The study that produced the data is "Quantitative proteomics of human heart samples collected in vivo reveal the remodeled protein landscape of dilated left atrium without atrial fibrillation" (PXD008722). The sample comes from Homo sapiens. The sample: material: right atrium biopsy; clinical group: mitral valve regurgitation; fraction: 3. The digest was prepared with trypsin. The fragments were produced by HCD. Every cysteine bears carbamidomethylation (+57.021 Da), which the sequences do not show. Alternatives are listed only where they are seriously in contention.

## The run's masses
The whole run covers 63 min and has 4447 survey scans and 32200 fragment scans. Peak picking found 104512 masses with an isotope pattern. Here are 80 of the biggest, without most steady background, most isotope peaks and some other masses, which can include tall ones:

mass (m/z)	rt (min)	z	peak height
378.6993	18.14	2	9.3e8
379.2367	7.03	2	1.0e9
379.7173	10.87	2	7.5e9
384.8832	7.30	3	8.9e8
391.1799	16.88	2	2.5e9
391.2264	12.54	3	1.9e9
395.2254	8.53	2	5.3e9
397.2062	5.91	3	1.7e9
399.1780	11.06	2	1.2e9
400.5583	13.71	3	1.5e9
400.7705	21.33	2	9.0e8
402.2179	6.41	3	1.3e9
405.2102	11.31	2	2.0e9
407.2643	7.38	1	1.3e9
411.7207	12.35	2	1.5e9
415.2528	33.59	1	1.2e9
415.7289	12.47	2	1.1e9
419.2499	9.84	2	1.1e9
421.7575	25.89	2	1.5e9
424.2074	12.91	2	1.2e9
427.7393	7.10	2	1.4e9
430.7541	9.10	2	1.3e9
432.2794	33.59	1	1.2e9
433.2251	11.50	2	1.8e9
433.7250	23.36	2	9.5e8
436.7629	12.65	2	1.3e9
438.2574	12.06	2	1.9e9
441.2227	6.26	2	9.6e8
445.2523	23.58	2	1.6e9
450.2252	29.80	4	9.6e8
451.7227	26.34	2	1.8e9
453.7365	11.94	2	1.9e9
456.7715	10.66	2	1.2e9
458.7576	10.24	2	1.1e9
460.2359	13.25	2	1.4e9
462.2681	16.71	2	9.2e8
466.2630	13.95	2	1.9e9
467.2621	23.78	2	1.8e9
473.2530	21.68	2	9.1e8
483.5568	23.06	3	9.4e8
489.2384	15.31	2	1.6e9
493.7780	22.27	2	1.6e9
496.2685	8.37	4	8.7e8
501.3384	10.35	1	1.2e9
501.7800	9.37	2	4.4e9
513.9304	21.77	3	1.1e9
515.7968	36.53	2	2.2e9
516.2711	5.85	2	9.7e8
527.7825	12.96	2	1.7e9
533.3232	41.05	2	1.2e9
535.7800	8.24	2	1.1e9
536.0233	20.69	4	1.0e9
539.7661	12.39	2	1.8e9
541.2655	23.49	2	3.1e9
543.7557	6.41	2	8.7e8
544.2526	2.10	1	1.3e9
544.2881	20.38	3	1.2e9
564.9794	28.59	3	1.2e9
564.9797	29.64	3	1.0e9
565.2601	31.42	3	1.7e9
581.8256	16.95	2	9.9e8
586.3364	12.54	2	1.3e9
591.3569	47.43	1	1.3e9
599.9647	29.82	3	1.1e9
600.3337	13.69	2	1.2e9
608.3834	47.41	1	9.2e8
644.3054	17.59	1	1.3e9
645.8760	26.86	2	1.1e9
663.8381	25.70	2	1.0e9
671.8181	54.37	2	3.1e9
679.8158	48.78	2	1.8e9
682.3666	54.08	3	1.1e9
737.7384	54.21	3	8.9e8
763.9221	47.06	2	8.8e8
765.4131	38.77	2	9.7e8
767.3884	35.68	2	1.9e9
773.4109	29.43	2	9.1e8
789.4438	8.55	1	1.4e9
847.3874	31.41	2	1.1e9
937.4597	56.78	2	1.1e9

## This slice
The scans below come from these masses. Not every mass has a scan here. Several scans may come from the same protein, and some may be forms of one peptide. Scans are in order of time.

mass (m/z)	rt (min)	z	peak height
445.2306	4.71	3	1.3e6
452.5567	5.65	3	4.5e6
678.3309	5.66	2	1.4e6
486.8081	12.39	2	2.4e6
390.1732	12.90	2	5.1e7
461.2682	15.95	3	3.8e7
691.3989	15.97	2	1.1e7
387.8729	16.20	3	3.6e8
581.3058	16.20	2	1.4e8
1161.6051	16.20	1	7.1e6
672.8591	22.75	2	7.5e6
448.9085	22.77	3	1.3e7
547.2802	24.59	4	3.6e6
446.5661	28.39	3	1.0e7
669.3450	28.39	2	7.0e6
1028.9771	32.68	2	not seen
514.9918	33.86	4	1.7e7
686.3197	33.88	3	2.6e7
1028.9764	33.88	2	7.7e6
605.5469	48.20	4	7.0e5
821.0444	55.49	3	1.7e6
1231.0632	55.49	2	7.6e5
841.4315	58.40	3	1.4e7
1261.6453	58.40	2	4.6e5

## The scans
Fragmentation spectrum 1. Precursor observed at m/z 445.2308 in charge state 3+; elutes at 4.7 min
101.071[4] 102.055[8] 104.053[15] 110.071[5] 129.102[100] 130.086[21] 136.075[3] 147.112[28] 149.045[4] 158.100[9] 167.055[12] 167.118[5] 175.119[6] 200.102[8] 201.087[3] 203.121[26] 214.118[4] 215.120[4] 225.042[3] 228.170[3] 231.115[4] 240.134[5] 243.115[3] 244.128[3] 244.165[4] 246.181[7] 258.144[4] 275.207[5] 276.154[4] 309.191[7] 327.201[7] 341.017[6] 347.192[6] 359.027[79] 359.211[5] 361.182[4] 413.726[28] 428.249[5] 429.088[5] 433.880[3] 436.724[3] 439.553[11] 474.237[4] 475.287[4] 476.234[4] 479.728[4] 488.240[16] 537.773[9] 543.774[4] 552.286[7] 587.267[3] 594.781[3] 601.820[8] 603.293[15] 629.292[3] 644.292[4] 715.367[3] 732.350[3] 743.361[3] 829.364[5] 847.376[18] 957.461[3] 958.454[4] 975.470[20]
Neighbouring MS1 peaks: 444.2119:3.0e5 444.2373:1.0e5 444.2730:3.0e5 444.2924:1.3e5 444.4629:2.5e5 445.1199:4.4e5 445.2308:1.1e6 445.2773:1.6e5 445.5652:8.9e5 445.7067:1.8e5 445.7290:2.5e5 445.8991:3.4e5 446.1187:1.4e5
Assignment: KMVKDQQEAEK, probability 0.99
What each peak is:
y1	147.112
y2	276.154
y3	347.192
y4	476.234
y6	732.350
y7	847.376
y8	975.470
y8^2	488.240
y9^2	537.773
y10^2	603.293
b3	359.211
y1-H2O	129.102
y1-NH3	130.086
y2-H2O	258.144
y5-NH3	587.267
y7-H2O	829.364
y8-H2O	957.461
y8-NH3^2	479.728
y10-NH3^2	594.781
b2-NH3	243.115
precursor-NH3^3	439.553
int MVKD	474.237
immonium Q	101.071
immonium E	102.055
immonium M	104.053

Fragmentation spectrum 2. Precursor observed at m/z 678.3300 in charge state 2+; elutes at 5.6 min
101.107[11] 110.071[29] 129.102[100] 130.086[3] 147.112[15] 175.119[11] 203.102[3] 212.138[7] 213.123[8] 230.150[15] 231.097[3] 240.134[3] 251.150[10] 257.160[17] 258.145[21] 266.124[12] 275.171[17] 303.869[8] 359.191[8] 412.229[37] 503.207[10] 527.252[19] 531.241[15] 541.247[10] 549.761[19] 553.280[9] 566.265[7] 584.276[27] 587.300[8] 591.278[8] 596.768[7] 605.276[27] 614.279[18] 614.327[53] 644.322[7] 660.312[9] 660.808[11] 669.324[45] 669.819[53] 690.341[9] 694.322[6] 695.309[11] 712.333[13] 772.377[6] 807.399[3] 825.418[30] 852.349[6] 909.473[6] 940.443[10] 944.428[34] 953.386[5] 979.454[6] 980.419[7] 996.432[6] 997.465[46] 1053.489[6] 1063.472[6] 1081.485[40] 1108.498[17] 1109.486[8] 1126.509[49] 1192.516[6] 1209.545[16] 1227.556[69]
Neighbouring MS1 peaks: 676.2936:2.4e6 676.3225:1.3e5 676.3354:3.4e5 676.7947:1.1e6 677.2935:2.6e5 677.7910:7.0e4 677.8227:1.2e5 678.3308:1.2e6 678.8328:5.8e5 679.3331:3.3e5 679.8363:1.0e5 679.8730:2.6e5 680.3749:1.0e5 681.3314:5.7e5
Assignment: KTEGDLQGDHQK, probability 0.99
What each peak is:
y1	147.112
y2	275.171
y3	412.229
y4	527.252
y5	584.276
y6	712.333
y7	825.418
y8	940.443
y9	997.465
y10	1126.509
y11	1227.556
y11^2	614.279
b2	230.150
b3	359.191
b5	531.241
b6	644.322
b7	772.377
b9	944.428
b10	1081.485
b10^2	541.247
b11	1209.545
b11^2	605.276
y1-H2O	129.102
y1-NH3	130.086
y2-H2O	257.160
y2-NH3	258.145
y5-H2O	566.265
y6-H2O	694.322
y6-NH3	695.309
y9-H2O	979.454
y10-H2O	1108.498
y10-NH3	1109.486
b2-H2O	212.138
b2-NH3	213.123
b10-H2O	1063.472
b11-NH3	1192.516
b11-NH3^2	596.768
a1	101.107
a10	1053.489
precursor-H2O^2	669.324
precursor-NH3^2	669.819
int TE-CO	203.102
int TE	231.097
int HQ	266.124
immonium H	110.071

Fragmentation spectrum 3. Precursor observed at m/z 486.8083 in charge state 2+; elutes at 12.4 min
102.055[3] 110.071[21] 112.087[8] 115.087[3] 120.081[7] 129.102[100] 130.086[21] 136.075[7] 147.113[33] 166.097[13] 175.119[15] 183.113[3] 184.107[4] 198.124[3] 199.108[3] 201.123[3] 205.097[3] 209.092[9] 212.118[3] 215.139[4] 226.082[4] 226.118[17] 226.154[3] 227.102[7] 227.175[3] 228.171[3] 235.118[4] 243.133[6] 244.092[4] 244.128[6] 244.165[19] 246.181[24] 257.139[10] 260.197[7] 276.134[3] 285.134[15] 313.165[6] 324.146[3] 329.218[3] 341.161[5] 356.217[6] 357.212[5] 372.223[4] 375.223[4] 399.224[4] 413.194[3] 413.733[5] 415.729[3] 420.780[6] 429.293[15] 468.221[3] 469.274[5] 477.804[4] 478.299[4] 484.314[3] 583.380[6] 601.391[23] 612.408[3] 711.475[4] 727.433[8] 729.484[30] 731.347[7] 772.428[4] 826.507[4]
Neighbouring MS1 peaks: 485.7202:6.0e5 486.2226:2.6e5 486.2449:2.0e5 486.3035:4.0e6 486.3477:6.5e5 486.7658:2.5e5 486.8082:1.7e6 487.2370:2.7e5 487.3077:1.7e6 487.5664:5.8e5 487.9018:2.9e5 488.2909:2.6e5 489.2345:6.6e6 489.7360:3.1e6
Assignment: DKKLLEVK, probability 0.98
What each peak is:
y1	147.113
y2	246.181
y3	375.223
y5	601.391
y6	729.484
y7^2	429.293
b2	244.128
b3	372.223
b6	727.433
b7	826.507
y1-H2O	129.102
y1-NH3	130.086
y2-H2O	228.171
y3-H2O	357.212
y5-H2O	583.380
y6-H2O	711.475
y7-NH3^2	420.780
b2-H2O	226.118
b2-NH3	227.102
precursor-H2O^2	477.804
precursor-NH3^2	478.299
int LLE	356.217
int KLLE	484.314
immonium E	102.055

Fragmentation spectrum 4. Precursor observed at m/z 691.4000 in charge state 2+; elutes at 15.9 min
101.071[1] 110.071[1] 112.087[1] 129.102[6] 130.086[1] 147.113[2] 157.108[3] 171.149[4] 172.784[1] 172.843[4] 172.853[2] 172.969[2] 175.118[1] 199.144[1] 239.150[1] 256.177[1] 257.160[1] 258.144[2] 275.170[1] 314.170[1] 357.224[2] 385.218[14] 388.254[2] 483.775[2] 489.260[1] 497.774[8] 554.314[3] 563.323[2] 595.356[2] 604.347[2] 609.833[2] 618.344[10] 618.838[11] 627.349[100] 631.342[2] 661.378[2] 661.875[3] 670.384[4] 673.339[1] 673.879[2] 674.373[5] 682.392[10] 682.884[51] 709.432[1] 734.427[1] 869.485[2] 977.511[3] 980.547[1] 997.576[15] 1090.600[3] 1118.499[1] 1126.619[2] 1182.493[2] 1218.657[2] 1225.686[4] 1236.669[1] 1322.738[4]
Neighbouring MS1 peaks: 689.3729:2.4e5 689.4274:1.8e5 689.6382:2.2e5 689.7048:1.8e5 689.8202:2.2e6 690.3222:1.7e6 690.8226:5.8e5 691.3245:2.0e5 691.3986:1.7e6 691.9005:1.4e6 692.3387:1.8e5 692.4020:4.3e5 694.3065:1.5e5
Assignment: RVEPLRNELQK, probability 0.99
What each peak is:
y1	147.113
y2	275.170
y3	388.254
y5	631.342
y8	997.576
y9	1126.619
y10	1225.686
b2	256.177
b3	385.218
b5	595.356
b8^2	497.774
b9^2	554.314
b10^2	618.344
y1-H2O	129.102
y1-NH3	130.086
y2-H2O	257.160
y2-NH3	258.144
y8-NH3	980.547
y10-H2O^2	604.347
b2-NH3	239.150
b6-NH3	734.427
b8-NH3	977.511
b8-NH3^2	489.260
b9-NH3	1090.600
b10-NH3	1218.657
b10-NH3^2	609.833
a3	357.224
precursor-H2O^2	682.392
precursor-NH3^2	682.884
immonium Q	101.071
immonium R-NH3	112.087

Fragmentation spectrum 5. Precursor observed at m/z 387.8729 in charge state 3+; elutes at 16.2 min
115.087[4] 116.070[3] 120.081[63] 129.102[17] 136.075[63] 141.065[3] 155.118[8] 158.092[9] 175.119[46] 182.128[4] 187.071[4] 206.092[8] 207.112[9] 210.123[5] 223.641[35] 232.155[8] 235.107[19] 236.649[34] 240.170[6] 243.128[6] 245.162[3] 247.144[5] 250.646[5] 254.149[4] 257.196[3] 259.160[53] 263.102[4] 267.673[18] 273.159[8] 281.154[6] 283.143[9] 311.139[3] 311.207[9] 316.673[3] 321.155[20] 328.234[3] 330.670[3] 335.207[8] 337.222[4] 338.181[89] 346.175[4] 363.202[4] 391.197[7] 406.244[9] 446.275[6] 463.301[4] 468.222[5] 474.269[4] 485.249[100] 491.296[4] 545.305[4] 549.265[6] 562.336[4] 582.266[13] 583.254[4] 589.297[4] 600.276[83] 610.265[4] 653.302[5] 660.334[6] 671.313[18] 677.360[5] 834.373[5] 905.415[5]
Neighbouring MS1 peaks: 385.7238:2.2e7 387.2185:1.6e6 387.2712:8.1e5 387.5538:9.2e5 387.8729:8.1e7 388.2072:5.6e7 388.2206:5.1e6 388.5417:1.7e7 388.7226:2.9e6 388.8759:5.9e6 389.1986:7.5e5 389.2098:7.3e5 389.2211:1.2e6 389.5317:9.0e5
Assignment: KKAYADFYR, probability 0.99
What each peak is:
y1	175.119
y2	338.181
y3	485.249
y3^2	243.128
y4	600.276
y5	671.313
y6	834.373
y7	905.415
b2	257.196
b2^2	129.102
b3	328.234
b4	491.296
b5	562.336
b6	677.360
y1-NH3	158.092
y2-NH3	321.155
y3-NH3	468.222
y4-H2O	582.266
y4-NH3	583.254
y5-H2O	653.302
b2-NH3	240.170
b3-NH3	311.207
b4-NH3	474.269
b5-NH3	545.305
b5-NH3^2	273.159
b6-NH3	660.334
b6-NH3^2	330.670
a4	463.301
int AD	187.071
int AY-CO	207.112
int AY	235.107
int DF	263.102
int FY-CO	283.143
int FY	311.139
int KAY	363.202
immonium F	120.081
immonium Y	136.075

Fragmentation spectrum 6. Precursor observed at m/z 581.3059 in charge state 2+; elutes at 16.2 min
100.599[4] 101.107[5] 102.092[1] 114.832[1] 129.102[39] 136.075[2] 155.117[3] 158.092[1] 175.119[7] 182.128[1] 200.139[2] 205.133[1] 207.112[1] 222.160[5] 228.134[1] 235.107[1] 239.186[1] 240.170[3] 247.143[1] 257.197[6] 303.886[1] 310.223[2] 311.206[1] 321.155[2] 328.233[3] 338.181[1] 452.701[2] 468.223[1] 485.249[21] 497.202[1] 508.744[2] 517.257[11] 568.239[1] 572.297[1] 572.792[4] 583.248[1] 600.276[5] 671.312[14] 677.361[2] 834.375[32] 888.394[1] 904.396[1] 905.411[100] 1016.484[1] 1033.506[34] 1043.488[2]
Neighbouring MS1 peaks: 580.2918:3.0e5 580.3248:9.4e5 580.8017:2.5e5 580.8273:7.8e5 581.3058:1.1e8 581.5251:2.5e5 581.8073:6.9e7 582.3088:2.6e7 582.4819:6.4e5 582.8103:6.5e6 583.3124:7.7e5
Same neutral mass as scan 5, at another charge and at about the same time. Recurring here: that scan's b6, y1, y2, y3, y4, y5, y6 and y7.
Assignment: KKAYADFYR, probability 0.99
What each peak is:
y1	175.119
y2	338.181
y3	485.249
y4	600.276
y5	671.312
y6	834.375
y7	905.411
y8	1033.506
y8^2	517.257
b2	257.197
b3	328.233
b6	677.361
y1-NH3	158.092
y2-NH3	321.155
y3-NH3	468.223
y4-NH3	583.248
y7-NH3	888.394
y8-NH3	1016.484
y8-NH3^2	508.744
b2-H2O	239.186
b2-NH3	240.170
b3-H2O	310.223
b3-NH3	311.206
a1	101.107
precursor-H2O^2	572.297
precursor-NH3^2	572.792
int KA	200.139
int AY-CO	207.112
int AY	235.107
int YADF	497.202
immonium Y	136.075

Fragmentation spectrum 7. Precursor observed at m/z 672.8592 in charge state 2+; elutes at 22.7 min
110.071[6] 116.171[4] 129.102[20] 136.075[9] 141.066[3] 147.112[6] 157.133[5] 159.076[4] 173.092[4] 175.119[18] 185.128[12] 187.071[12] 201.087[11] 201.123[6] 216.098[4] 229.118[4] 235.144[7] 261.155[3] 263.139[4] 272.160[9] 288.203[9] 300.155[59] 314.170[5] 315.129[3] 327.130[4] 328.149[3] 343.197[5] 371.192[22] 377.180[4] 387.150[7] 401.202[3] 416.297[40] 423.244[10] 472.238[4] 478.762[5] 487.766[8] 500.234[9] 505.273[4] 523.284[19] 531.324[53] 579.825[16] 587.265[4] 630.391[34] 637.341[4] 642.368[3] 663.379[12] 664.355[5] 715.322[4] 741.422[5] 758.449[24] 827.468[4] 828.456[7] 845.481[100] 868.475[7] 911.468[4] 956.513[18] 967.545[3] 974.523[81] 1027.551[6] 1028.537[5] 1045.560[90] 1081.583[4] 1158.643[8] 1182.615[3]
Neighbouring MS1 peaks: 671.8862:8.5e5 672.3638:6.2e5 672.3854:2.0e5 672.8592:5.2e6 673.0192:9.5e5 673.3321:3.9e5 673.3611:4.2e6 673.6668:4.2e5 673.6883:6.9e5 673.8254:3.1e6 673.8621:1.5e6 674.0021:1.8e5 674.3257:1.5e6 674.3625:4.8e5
Assignment: AEVAEALTKAEGR, probability 0.90
What each peak is:
y1	175.119
y8	845.481
y8^2	423.244
y9	974.523
y9^2	487.766
y10	1045.560
y10^2	523.284
y12^2	637.341
b2	201.087
b3	300.155
b4	371.192
b5	500.234
y8-H2O	827.468
y8-NH3	828.456
y9-H2O	956.513
y9-H2O^2	478.762
y10-H2O	1027.551
y10-NH3	1028.537
a2	173.092
a3	272.160
a4	343.197
a5	472.238
int AL-CO	157.133
int EG-CO	159.076
int AL	185.128
int EG	187.071
int EV-CO	201.123
int EV	229.118
int EAL	314.170

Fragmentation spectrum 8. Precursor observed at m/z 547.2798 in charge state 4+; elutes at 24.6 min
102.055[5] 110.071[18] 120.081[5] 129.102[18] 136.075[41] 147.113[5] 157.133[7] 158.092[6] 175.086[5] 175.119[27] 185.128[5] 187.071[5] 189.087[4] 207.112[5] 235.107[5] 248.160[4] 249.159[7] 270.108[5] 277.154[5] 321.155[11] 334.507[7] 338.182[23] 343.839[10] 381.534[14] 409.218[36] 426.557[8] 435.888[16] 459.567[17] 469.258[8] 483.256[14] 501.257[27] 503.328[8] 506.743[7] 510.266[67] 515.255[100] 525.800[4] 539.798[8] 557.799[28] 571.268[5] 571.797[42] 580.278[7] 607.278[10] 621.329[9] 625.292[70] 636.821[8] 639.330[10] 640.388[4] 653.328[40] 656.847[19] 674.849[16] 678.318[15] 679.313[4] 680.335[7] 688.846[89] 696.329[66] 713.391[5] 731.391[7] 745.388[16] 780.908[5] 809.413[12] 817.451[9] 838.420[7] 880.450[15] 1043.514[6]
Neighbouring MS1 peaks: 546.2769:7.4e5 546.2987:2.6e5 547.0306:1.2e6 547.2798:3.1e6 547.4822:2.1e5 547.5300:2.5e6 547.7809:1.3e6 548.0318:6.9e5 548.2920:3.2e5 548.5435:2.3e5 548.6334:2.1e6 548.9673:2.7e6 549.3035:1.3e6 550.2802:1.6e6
Assignment: unassigned

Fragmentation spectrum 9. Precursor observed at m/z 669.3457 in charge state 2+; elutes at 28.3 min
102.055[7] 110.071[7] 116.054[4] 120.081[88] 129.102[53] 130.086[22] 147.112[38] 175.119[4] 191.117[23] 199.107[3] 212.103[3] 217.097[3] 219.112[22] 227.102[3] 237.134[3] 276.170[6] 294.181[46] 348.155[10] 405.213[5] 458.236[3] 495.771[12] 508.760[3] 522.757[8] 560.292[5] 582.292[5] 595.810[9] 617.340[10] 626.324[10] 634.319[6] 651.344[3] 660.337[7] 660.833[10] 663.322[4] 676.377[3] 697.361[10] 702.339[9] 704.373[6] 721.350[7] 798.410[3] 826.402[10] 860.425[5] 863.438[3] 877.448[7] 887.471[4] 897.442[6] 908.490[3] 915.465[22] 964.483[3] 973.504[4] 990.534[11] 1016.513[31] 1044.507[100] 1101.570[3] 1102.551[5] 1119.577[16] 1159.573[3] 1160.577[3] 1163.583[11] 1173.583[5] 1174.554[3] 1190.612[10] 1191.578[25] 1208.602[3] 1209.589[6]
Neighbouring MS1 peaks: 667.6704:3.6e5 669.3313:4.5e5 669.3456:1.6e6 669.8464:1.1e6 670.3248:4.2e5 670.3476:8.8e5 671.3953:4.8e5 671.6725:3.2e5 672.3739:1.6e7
Assignment: FAELRSPNEFK, probability 0.99
What each peak is:
y1	147.112
y2	294.181
y5	634.319
y6	721.350
y7	877.448
y8	990.534
y8^2	495.771
y9	1119.577
y9^2	560.292
y10	1190.612
y10^2	595.810
b2	219.112
b3	348.155
b5	617.340
b6	704.373
b8	915.465
b8^2	458.236
b9	1044.507
b9^2	522.757
b10	1191.578
y1-H2O	129.102
y1-NH3	130.086
y2-H2O	276.170
y3-H2O	405.213
y7-NH3	860.425
y8-NH3	973.504
y9-H2O	1101.570
y9-NH3	1102.551
b10-NH3	1174.554
a2	191.117
a6	676.377
a8	887.471
a9	1016.513
a10	1163.583
precursor-H2O^2	660.337
precursor-NH3^2	660.833
int PN	212.103
immonium E	102.055
immonium F	120.081

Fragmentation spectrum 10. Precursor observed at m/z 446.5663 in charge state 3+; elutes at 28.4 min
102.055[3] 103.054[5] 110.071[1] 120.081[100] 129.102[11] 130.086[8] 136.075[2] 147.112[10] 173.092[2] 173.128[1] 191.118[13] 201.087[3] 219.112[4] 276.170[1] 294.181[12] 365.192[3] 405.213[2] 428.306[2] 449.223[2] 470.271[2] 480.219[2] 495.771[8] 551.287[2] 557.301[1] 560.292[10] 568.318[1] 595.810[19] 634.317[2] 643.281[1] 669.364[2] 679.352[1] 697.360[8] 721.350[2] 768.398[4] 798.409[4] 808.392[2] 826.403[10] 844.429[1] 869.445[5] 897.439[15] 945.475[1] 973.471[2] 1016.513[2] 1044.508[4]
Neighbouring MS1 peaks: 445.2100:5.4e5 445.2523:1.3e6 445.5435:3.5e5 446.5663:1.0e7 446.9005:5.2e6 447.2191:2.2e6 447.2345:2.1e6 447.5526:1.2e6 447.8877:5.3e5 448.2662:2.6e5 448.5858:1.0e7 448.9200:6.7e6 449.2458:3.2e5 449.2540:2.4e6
The same neutral mass as scan 9, in a different charge state and at about the same time. Recurring here: that scan's b9, y1, y2, y5, y6, y8^2, y9^2 and y10^2.
Assignment: FAELRSPNEFK, probability 0.99
What each peak is:
y1	147.112
y2	294.181
y5	634.317
y6	721.350
y8^2	495.771
y9^2	560.292
y10^2	595.810
b2	219.112
b9	1044.508
y1-H2O	129.102
y1-NH3	130.086
y2-H2O	276.170
y3-H2O	405.213
y9-H2O^2	551.287
a2	191.118
a9	1016.513
int AE-CO	173.092
int AE	201.087
int AELR	470.271
immonium E	102.055
immonium F	120.081

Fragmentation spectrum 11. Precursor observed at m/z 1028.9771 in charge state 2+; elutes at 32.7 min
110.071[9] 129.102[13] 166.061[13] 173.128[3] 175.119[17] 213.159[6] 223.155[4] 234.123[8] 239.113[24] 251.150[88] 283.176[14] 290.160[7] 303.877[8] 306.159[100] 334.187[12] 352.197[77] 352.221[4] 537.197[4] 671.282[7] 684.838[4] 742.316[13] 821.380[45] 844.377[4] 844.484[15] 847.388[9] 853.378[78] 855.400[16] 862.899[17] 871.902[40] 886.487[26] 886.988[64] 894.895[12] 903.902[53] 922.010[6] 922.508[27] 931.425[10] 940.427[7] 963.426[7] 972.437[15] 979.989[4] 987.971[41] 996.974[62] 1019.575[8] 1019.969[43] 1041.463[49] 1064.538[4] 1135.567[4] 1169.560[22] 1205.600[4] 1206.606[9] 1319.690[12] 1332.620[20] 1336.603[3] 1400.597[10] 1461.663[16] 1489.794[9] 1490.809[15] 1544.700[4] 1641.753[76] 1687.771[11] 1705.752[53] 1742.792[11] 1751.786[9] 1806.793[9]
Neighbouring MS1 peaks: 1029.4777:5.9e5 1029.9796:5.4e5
Assignment: IHTPM[+15.9949]EYKGELASYDMR, probability 0.99
What each peak is:
y1	175.119
y2	306.159
y5	671.282
y6	742.316
y7	855.400
y9	1041.463
y10	1169.560
y11	1332.620
y12	1461.663
y14	1705.752
y14^2	853.378
y15	1806.793
y15^2	903.902
y16^2	972.437
b2	251.150
b3	352.197
b15	1751.786
y13-CH4SO	1544.700
y14-CH4SO	1641.753
y14-CH4SO^2	821.380
y14-H2O^2	844.377
y15-CH4SO	1742.792
y15-CH4SO^2	871.902
y15-H2O^2	894.895
y16-CH4SO^2	940.427
y16-H2O^2	963.426
b3-H2O	334.187
b12-H2O^2	684.838
a2	223.155
precursor-CH4SO^2	996.974
precursor-H2O^2	1019.969
int HT	239.113
int PM[+15.9949]EY	537.197
immonium H	110.071

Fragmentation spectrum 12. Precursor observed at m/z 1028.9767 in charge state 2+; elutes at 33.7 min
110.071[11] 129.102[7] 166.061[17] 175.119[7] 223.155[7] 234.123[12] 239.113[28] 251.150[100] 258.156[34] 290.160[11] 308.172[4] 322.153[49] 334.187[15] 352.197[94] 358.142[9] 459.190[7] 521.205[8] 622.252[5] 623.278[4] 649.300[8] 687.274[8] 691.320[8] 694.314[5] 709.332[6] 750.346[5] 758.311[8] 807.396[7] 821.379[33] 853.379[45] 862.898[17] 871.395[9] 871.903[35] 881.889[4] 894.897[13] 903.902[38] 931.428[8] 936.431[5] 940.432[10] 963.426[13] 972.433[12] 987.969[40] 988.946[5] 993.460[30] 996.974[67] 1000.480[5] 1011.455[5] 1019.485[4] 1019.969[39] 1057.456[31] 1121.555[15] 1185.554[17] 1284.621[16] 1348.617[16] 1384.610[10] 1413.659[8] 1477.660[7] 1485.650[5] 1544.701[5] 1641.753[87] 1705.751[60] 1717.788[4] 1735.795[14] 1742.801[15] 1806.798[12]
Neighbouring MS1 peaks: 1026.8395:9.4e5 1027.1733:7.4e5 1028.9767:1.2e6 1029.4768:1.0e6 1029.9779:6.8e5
Same precursor as scan 11. A modification may sit on another residue here, which would move the fragments between the two sites. The peaks in common include that scan's b2, b3, y1, y14, y14^2, y15, y15^2 and y16^2.
Assignment: IHTPMEYKGELASYDM[+15.9949]R, probability 0.99
What each peak is:
y1	175.119
y2	322.153
y5	687.274
y6	758.311
y7	871.395
y9	1057.456
y10	1185.554
y11	1348.617
y12	1477.660
y14	1705.751
y14^2	853.379
y15	1806.798
y15^2	903.902
y16^2	972.433
b2	251.150
b3	352.197
b6	709.332
b8	1000.480
b15	1735.795
y2-CH4SO	258.156
y5-CH4SO	623.278
y6-CH4SO	694.314
y7-CH4SO	807.396
y9-CH4SO	993.460
y10-CH4SO	1121.555
y11-CH4SO	1284.621
y12-CH4SO	1413.659
y13-CH4SO	1544.701
y14-CH4SO	1641.753
y14-CH4SO^2	821.379
y15-CH4SO	1742.801
y15-CH4SO^2	871.903
y15-H2O^2	894.897
y16-CH4SO^2	940.432
y16-H2O^2	963.426
b3-H2O	334.187
b6-H2O	691.320
b15-H2O	1717.788
a2	223.155
precursor-CH4SO^2	996.974
precursor-H2O^2	1019.969
int HT	239.113
int PME	358.142
int TPME	459.190
int PMEY	521.205
int PMEYK	649.300
immonium H	110.071

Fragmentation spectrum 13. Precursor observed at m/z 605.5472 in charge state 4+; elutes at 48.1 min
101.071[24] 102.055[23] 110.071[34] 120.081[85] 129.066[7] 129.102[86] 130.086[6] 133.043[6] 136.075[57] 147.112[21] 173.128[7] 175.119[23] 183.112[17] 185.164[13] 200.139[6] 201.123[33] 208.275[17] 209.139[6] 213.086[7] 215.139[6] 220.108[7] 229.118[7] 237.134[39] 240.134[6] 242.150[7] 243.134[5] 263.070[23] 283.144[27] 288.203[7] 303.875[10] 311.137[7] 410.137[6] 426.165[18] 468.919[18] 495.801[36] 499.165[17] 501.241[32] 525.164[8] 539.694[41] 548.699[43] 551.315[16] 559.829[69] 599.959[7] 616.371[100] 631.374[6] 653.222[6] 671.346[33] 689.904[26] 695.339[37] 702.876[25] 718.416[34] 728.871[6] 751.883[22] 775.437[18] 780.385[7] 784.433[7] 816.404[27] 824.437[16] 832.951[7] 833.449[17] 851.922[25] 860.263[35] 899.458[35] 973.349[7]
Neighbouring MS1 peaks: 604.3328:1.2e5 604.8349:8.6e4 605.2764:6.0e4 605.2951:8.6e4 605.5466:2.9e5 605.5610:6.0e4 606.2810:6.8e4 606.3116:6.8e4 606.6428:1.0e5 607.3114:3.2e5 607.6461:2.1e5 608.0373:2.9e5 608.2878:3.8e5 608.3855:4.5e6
Assignment: M[+15.9949]DFDQTDNGFLQLNHVRVPR as its M+1 isotope, probability 0.99
What each peak is:
y1	175.119
y8^2	495.801
y9^2	559.829
y10^2	616.371
y11^2	689.904
y12^2	718.416
y13^2	775.437
y14^2	832.951
b2	263.070
b3	410.137
b4	525.164
b5	653.222
y9-NH3^2	551.315
y14-NH3^2	824.437
immonium Q	101.071
immonium H	110.071
immonium F	120.081
y14^2 M+1	833.449

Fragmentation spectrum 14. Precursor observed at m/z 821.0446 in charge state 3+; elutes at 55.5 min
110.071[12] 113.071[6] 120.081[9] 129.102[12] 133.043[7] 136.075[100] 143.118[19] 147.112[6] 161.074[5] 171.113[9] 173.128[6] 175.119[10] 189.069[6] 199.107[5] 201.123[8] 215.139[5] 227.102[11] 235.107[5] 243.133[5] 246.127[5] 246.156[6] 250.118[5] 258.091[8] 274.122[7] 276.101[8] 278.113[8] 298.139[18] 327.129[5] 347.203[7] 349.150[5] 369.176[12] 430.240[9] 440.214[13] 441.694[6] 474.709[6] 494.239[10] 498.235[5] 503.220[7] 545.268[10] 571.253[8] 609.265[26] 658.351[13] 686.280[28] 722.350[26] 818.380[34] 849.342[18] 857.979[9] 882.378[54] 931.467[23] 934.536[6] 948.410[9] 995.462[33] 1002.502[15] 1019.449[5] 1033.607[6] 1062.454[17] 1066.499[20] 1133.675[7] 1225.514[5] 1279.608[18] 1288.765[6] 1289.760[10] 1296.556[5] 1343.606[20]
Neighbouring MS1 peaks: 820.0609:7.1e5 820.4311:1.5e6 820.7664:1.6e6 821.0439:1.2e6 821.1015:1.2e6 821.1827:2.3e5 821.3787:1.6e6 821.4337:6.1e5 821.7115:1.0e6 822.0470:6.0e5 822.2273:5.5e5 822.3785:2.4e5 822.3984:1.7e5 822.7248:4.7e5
Assignment: AVPEAAAMDYVGGYALCLDM[+15.9949]TAR, probability 0.99
What each peak is:
y1	175.119
y2	246.156
y3	347.203
y4	494.239
y5	609.265
y6	722.350
y7	882.378
y7^2	441.694
y8	995.462
y8^2	498.235
y9	1066.499
y12	1343.606
b2	171.113
b10	1019.449
y4-CH4SO	430.240
y5-CH4SO	545.268
y6-CH4SO	658.351
y7-CH4SO	818.380
y8-CH4SO	931.467
y9-CH4SO	1002.502
y12-CH4SO	1279.608
a2	143.118
int PE-CO	199.107
int PE	227.102
int YA	235.107
int LC-CO	246.127
int LC	274.122
int GGY	278.113
int PEA	298.139
int GGYA	349.150
int PEAA	369.176
int PEAAA	440.214
int PEAAAM	571.253
immonium C(cam)	133.043
immonium Y	136.075

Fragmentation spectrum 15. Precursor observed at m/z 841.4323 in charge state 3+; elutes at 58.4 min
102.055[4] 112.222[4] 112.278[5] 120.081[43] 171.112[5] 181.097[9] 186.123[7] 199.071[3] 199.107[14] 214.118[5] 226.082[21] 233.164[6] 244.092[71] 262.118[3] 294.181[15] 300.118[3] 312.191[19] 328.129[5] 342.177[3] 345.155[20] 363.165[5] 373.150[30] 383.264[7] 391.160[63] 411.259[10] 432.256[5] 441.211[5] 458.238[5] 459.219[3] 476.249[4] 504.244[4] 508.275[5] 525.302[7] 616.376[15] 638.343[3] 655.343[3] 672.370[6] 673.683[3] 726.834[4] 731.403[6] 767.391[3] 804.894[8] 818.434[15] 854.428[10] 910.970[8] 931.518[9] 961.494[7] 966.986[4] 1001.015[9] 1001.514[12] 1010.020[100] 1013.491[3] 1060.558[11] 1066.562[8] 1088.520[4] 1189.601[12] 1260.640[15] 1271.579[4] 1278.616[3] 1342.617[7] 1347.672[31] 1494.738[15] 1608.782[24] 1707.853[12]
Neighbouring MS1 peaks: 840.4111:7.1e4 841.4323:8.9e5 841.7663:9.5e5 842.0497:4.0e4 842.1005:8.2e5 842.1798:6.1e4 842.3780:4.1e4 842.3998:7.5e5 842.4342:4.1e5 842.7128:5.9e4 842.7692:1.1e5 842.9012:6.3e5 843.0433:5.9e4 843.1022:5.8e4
Assignment: ENFIPTIVNFSAEEISDAIREK, probability 0.99
What each peak is:
y3	432.256
y5	616.376
y6	731.403
y7	818.434
y8	931.518
y9	1060.558
y10	1189.601
y11	1260.640
y12	1347.672
y13	1494.738
y14	1608.782
y14^2	804.894
y15	1707.853
y15^2	854.428
y16^2	910.970
y17^2	961.494
y18^2	1010.020
y19^2	1066.562
b2	244.092
b3	391.160
b4	504.244
y18-H2O^2	1001.015
y18-NH3^2	1001.514
b2-H2O	226.082
b3-H2O	373.150
a1	102.055
a3	363.165
a4	476.249
int PT-CO	171.112
int PT-H2O	181.097
int PT	199.107
int NF	262.118
int IPT-H2O	294.181
int IPT	312.191
int PTIV	411.259
int PTIVN	525.302
int PTIVNF	672.370
immonium F	120.081
Likely also present: NVQAEEM[+15.9949]VEFSSGLK (2+, m/z 842.40): b2 214.118, b3 342.177, y7 767.391, y9 1013.491, y11 1271.579, y12 1342.617

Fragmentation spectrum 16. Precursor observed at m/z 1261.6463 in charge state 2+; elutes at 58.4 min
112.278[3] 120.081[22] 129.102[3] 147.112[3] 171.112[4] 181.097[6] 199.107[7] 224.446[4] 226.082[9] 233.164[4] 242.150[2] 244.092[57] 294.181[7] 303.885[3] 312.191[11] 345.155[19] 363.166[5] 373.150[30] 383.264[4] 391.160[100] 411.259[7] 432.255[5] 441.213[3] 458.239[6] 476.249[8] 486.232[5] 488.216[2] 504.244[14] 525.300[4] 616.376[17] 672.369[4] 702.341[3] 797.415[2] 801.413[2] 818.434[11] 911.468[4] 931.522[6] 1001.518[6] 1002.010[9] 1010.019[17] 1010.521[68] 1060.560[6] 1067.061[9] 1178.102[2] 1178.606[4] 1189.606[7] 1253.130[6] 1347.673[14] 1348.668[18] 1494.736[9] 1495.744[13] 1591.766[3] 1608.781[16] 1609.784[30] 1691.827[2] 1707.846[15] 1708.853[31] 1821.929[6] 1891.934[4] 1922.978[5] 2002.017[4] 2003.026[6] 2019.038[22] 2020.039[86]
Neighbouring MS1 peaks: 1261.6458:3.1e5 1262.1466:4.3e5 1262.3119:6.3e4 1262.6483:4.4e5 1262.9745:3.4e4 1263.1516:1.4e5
Same neutral mass as scan 15, in a different charge state and at about the same time. The peaks in common include scan 15's y8, y9, y10, y12, y13, y14, y15 and y18^2.
Assignment: ENFIPTIVNFSAEEISDAIREK, probability 0.99
What each peak is:
y1	147.112
y3	432.255
y5	616.376
y7	818.434
y8	931.522
y9	1060.560
y10	1189.606
y12	1347.673
y13	1494.736
y14	1608.781
y15	1707.846
y18	2019.038
y18^2	1010.019
b2	244.092
b3	391.160
b4	504.244
b6	702.341
b14	1591.766
y1-H2O	129.102
y7-NH3	801.413
y18-NH3	2002.017
b2-H2O	226.082
b3-H2O	373.150
b4-H2O	486.232
b7-H2O	797.415
b9-H2O	1010.521
a3	363.166
a4	476.249
precursor-NH3^2	1253.130
int PT-CO	171.112
int PT-H2O	181.097
int PT	199.107
int IPT-H2O	294.181
int IPT	312.191
int PTIV	411.259
int PTIVN	525.300
int PTIVNF	672.369
immonium F	120.081
y12 M+1	1348.668
y13 M+1	1495.744
y14 M+1	1609.784
y18-NH3 M+1	2003.026

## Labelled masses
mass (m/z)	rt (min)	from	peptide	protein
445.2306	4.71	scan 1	KMVKDQQEAEK	DYNC1H1
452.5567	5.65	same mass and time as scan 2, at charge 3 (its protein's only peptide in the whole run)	KTEGDLQGDHQK	NDUFAF1 (rests on one peptide)
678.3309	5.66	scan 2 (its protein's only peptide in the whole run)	KTEGDLQGDHQK	NDUFAF1 (rests on one peptide)
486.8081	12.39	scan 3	DKKLLEVK	ATP5MF (or a close relative)
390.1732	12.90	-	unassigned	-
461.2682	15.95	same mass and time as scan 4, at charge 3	RVEPLRNELQK	DYNC1H1
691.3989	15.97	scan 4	RVEPLRNELQK	DYNC1H1
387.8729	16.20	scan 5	KKAYADFYR	COX6C
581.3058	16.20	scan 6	KKAYADFYR	COX6C
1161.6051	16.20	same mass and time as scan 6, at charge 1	KKAYADFYR	COX6C
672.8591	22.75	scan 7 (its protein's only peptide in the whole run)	AEVAEALTKAEGR	CROCCP3 (rests on one peptide)
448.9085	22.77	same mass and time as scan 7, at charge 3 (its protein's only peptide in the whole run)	AEVAEALTKAEGR	CROCCP3 (rests on one peptide)
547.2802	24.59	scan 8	unassigned	-
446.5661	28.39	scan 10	FAELRSPNEFK	CNDP2
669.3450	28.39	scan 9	FAELRSPNEFK	CNDP2
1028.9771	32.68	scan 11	IHTPM[+15.9949]EYKGELASYDMR	IDH3B
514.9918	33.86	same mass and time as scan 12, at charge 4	IHTPMEYKGELASYDM[+15.9949]R	IDH3B
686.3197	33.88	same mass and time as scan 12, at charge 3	IHTPMEYKGELASYDM[+15.9949]R	IDH3B
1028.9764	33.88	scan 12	IHTPMEYKGELASYDM[+15.9949]R	IDH3B
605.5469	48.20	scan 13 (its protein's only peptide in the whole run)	M[+15.9949]DFDQTDNGFLQLNHVRVPR as its M+1 isotope	ACOX2 (rests on one peptide)
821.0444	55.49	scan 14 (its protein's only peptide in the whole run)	AVPEAAAMDYVGGYALCLDM[+15.9949]TAR	FAHD1 (rests on one peptide)
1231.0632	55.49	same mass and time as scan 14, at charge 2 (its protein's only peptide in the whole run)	AVPEAAAMDYVGGYALCLDM[+15.9949]TAR	FAHD1 (rests on one peptide)
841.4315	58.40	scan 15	ENFIPTIVNFSAEEISDAIREK	DYNC1H1
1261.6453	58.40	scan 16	ENFIPTIVNFSAEEISDAIREK	DYNC1H1

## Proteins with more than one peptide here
- Scans 1, 4, 15 and 16: 3 peptides of Cytoplasmic dynein 1 heavy chain 1 (DYNC1H1, Q14204). These scans cover residues 3242-3252, 3345-3366 and 3408-3418 of its 4646 residues.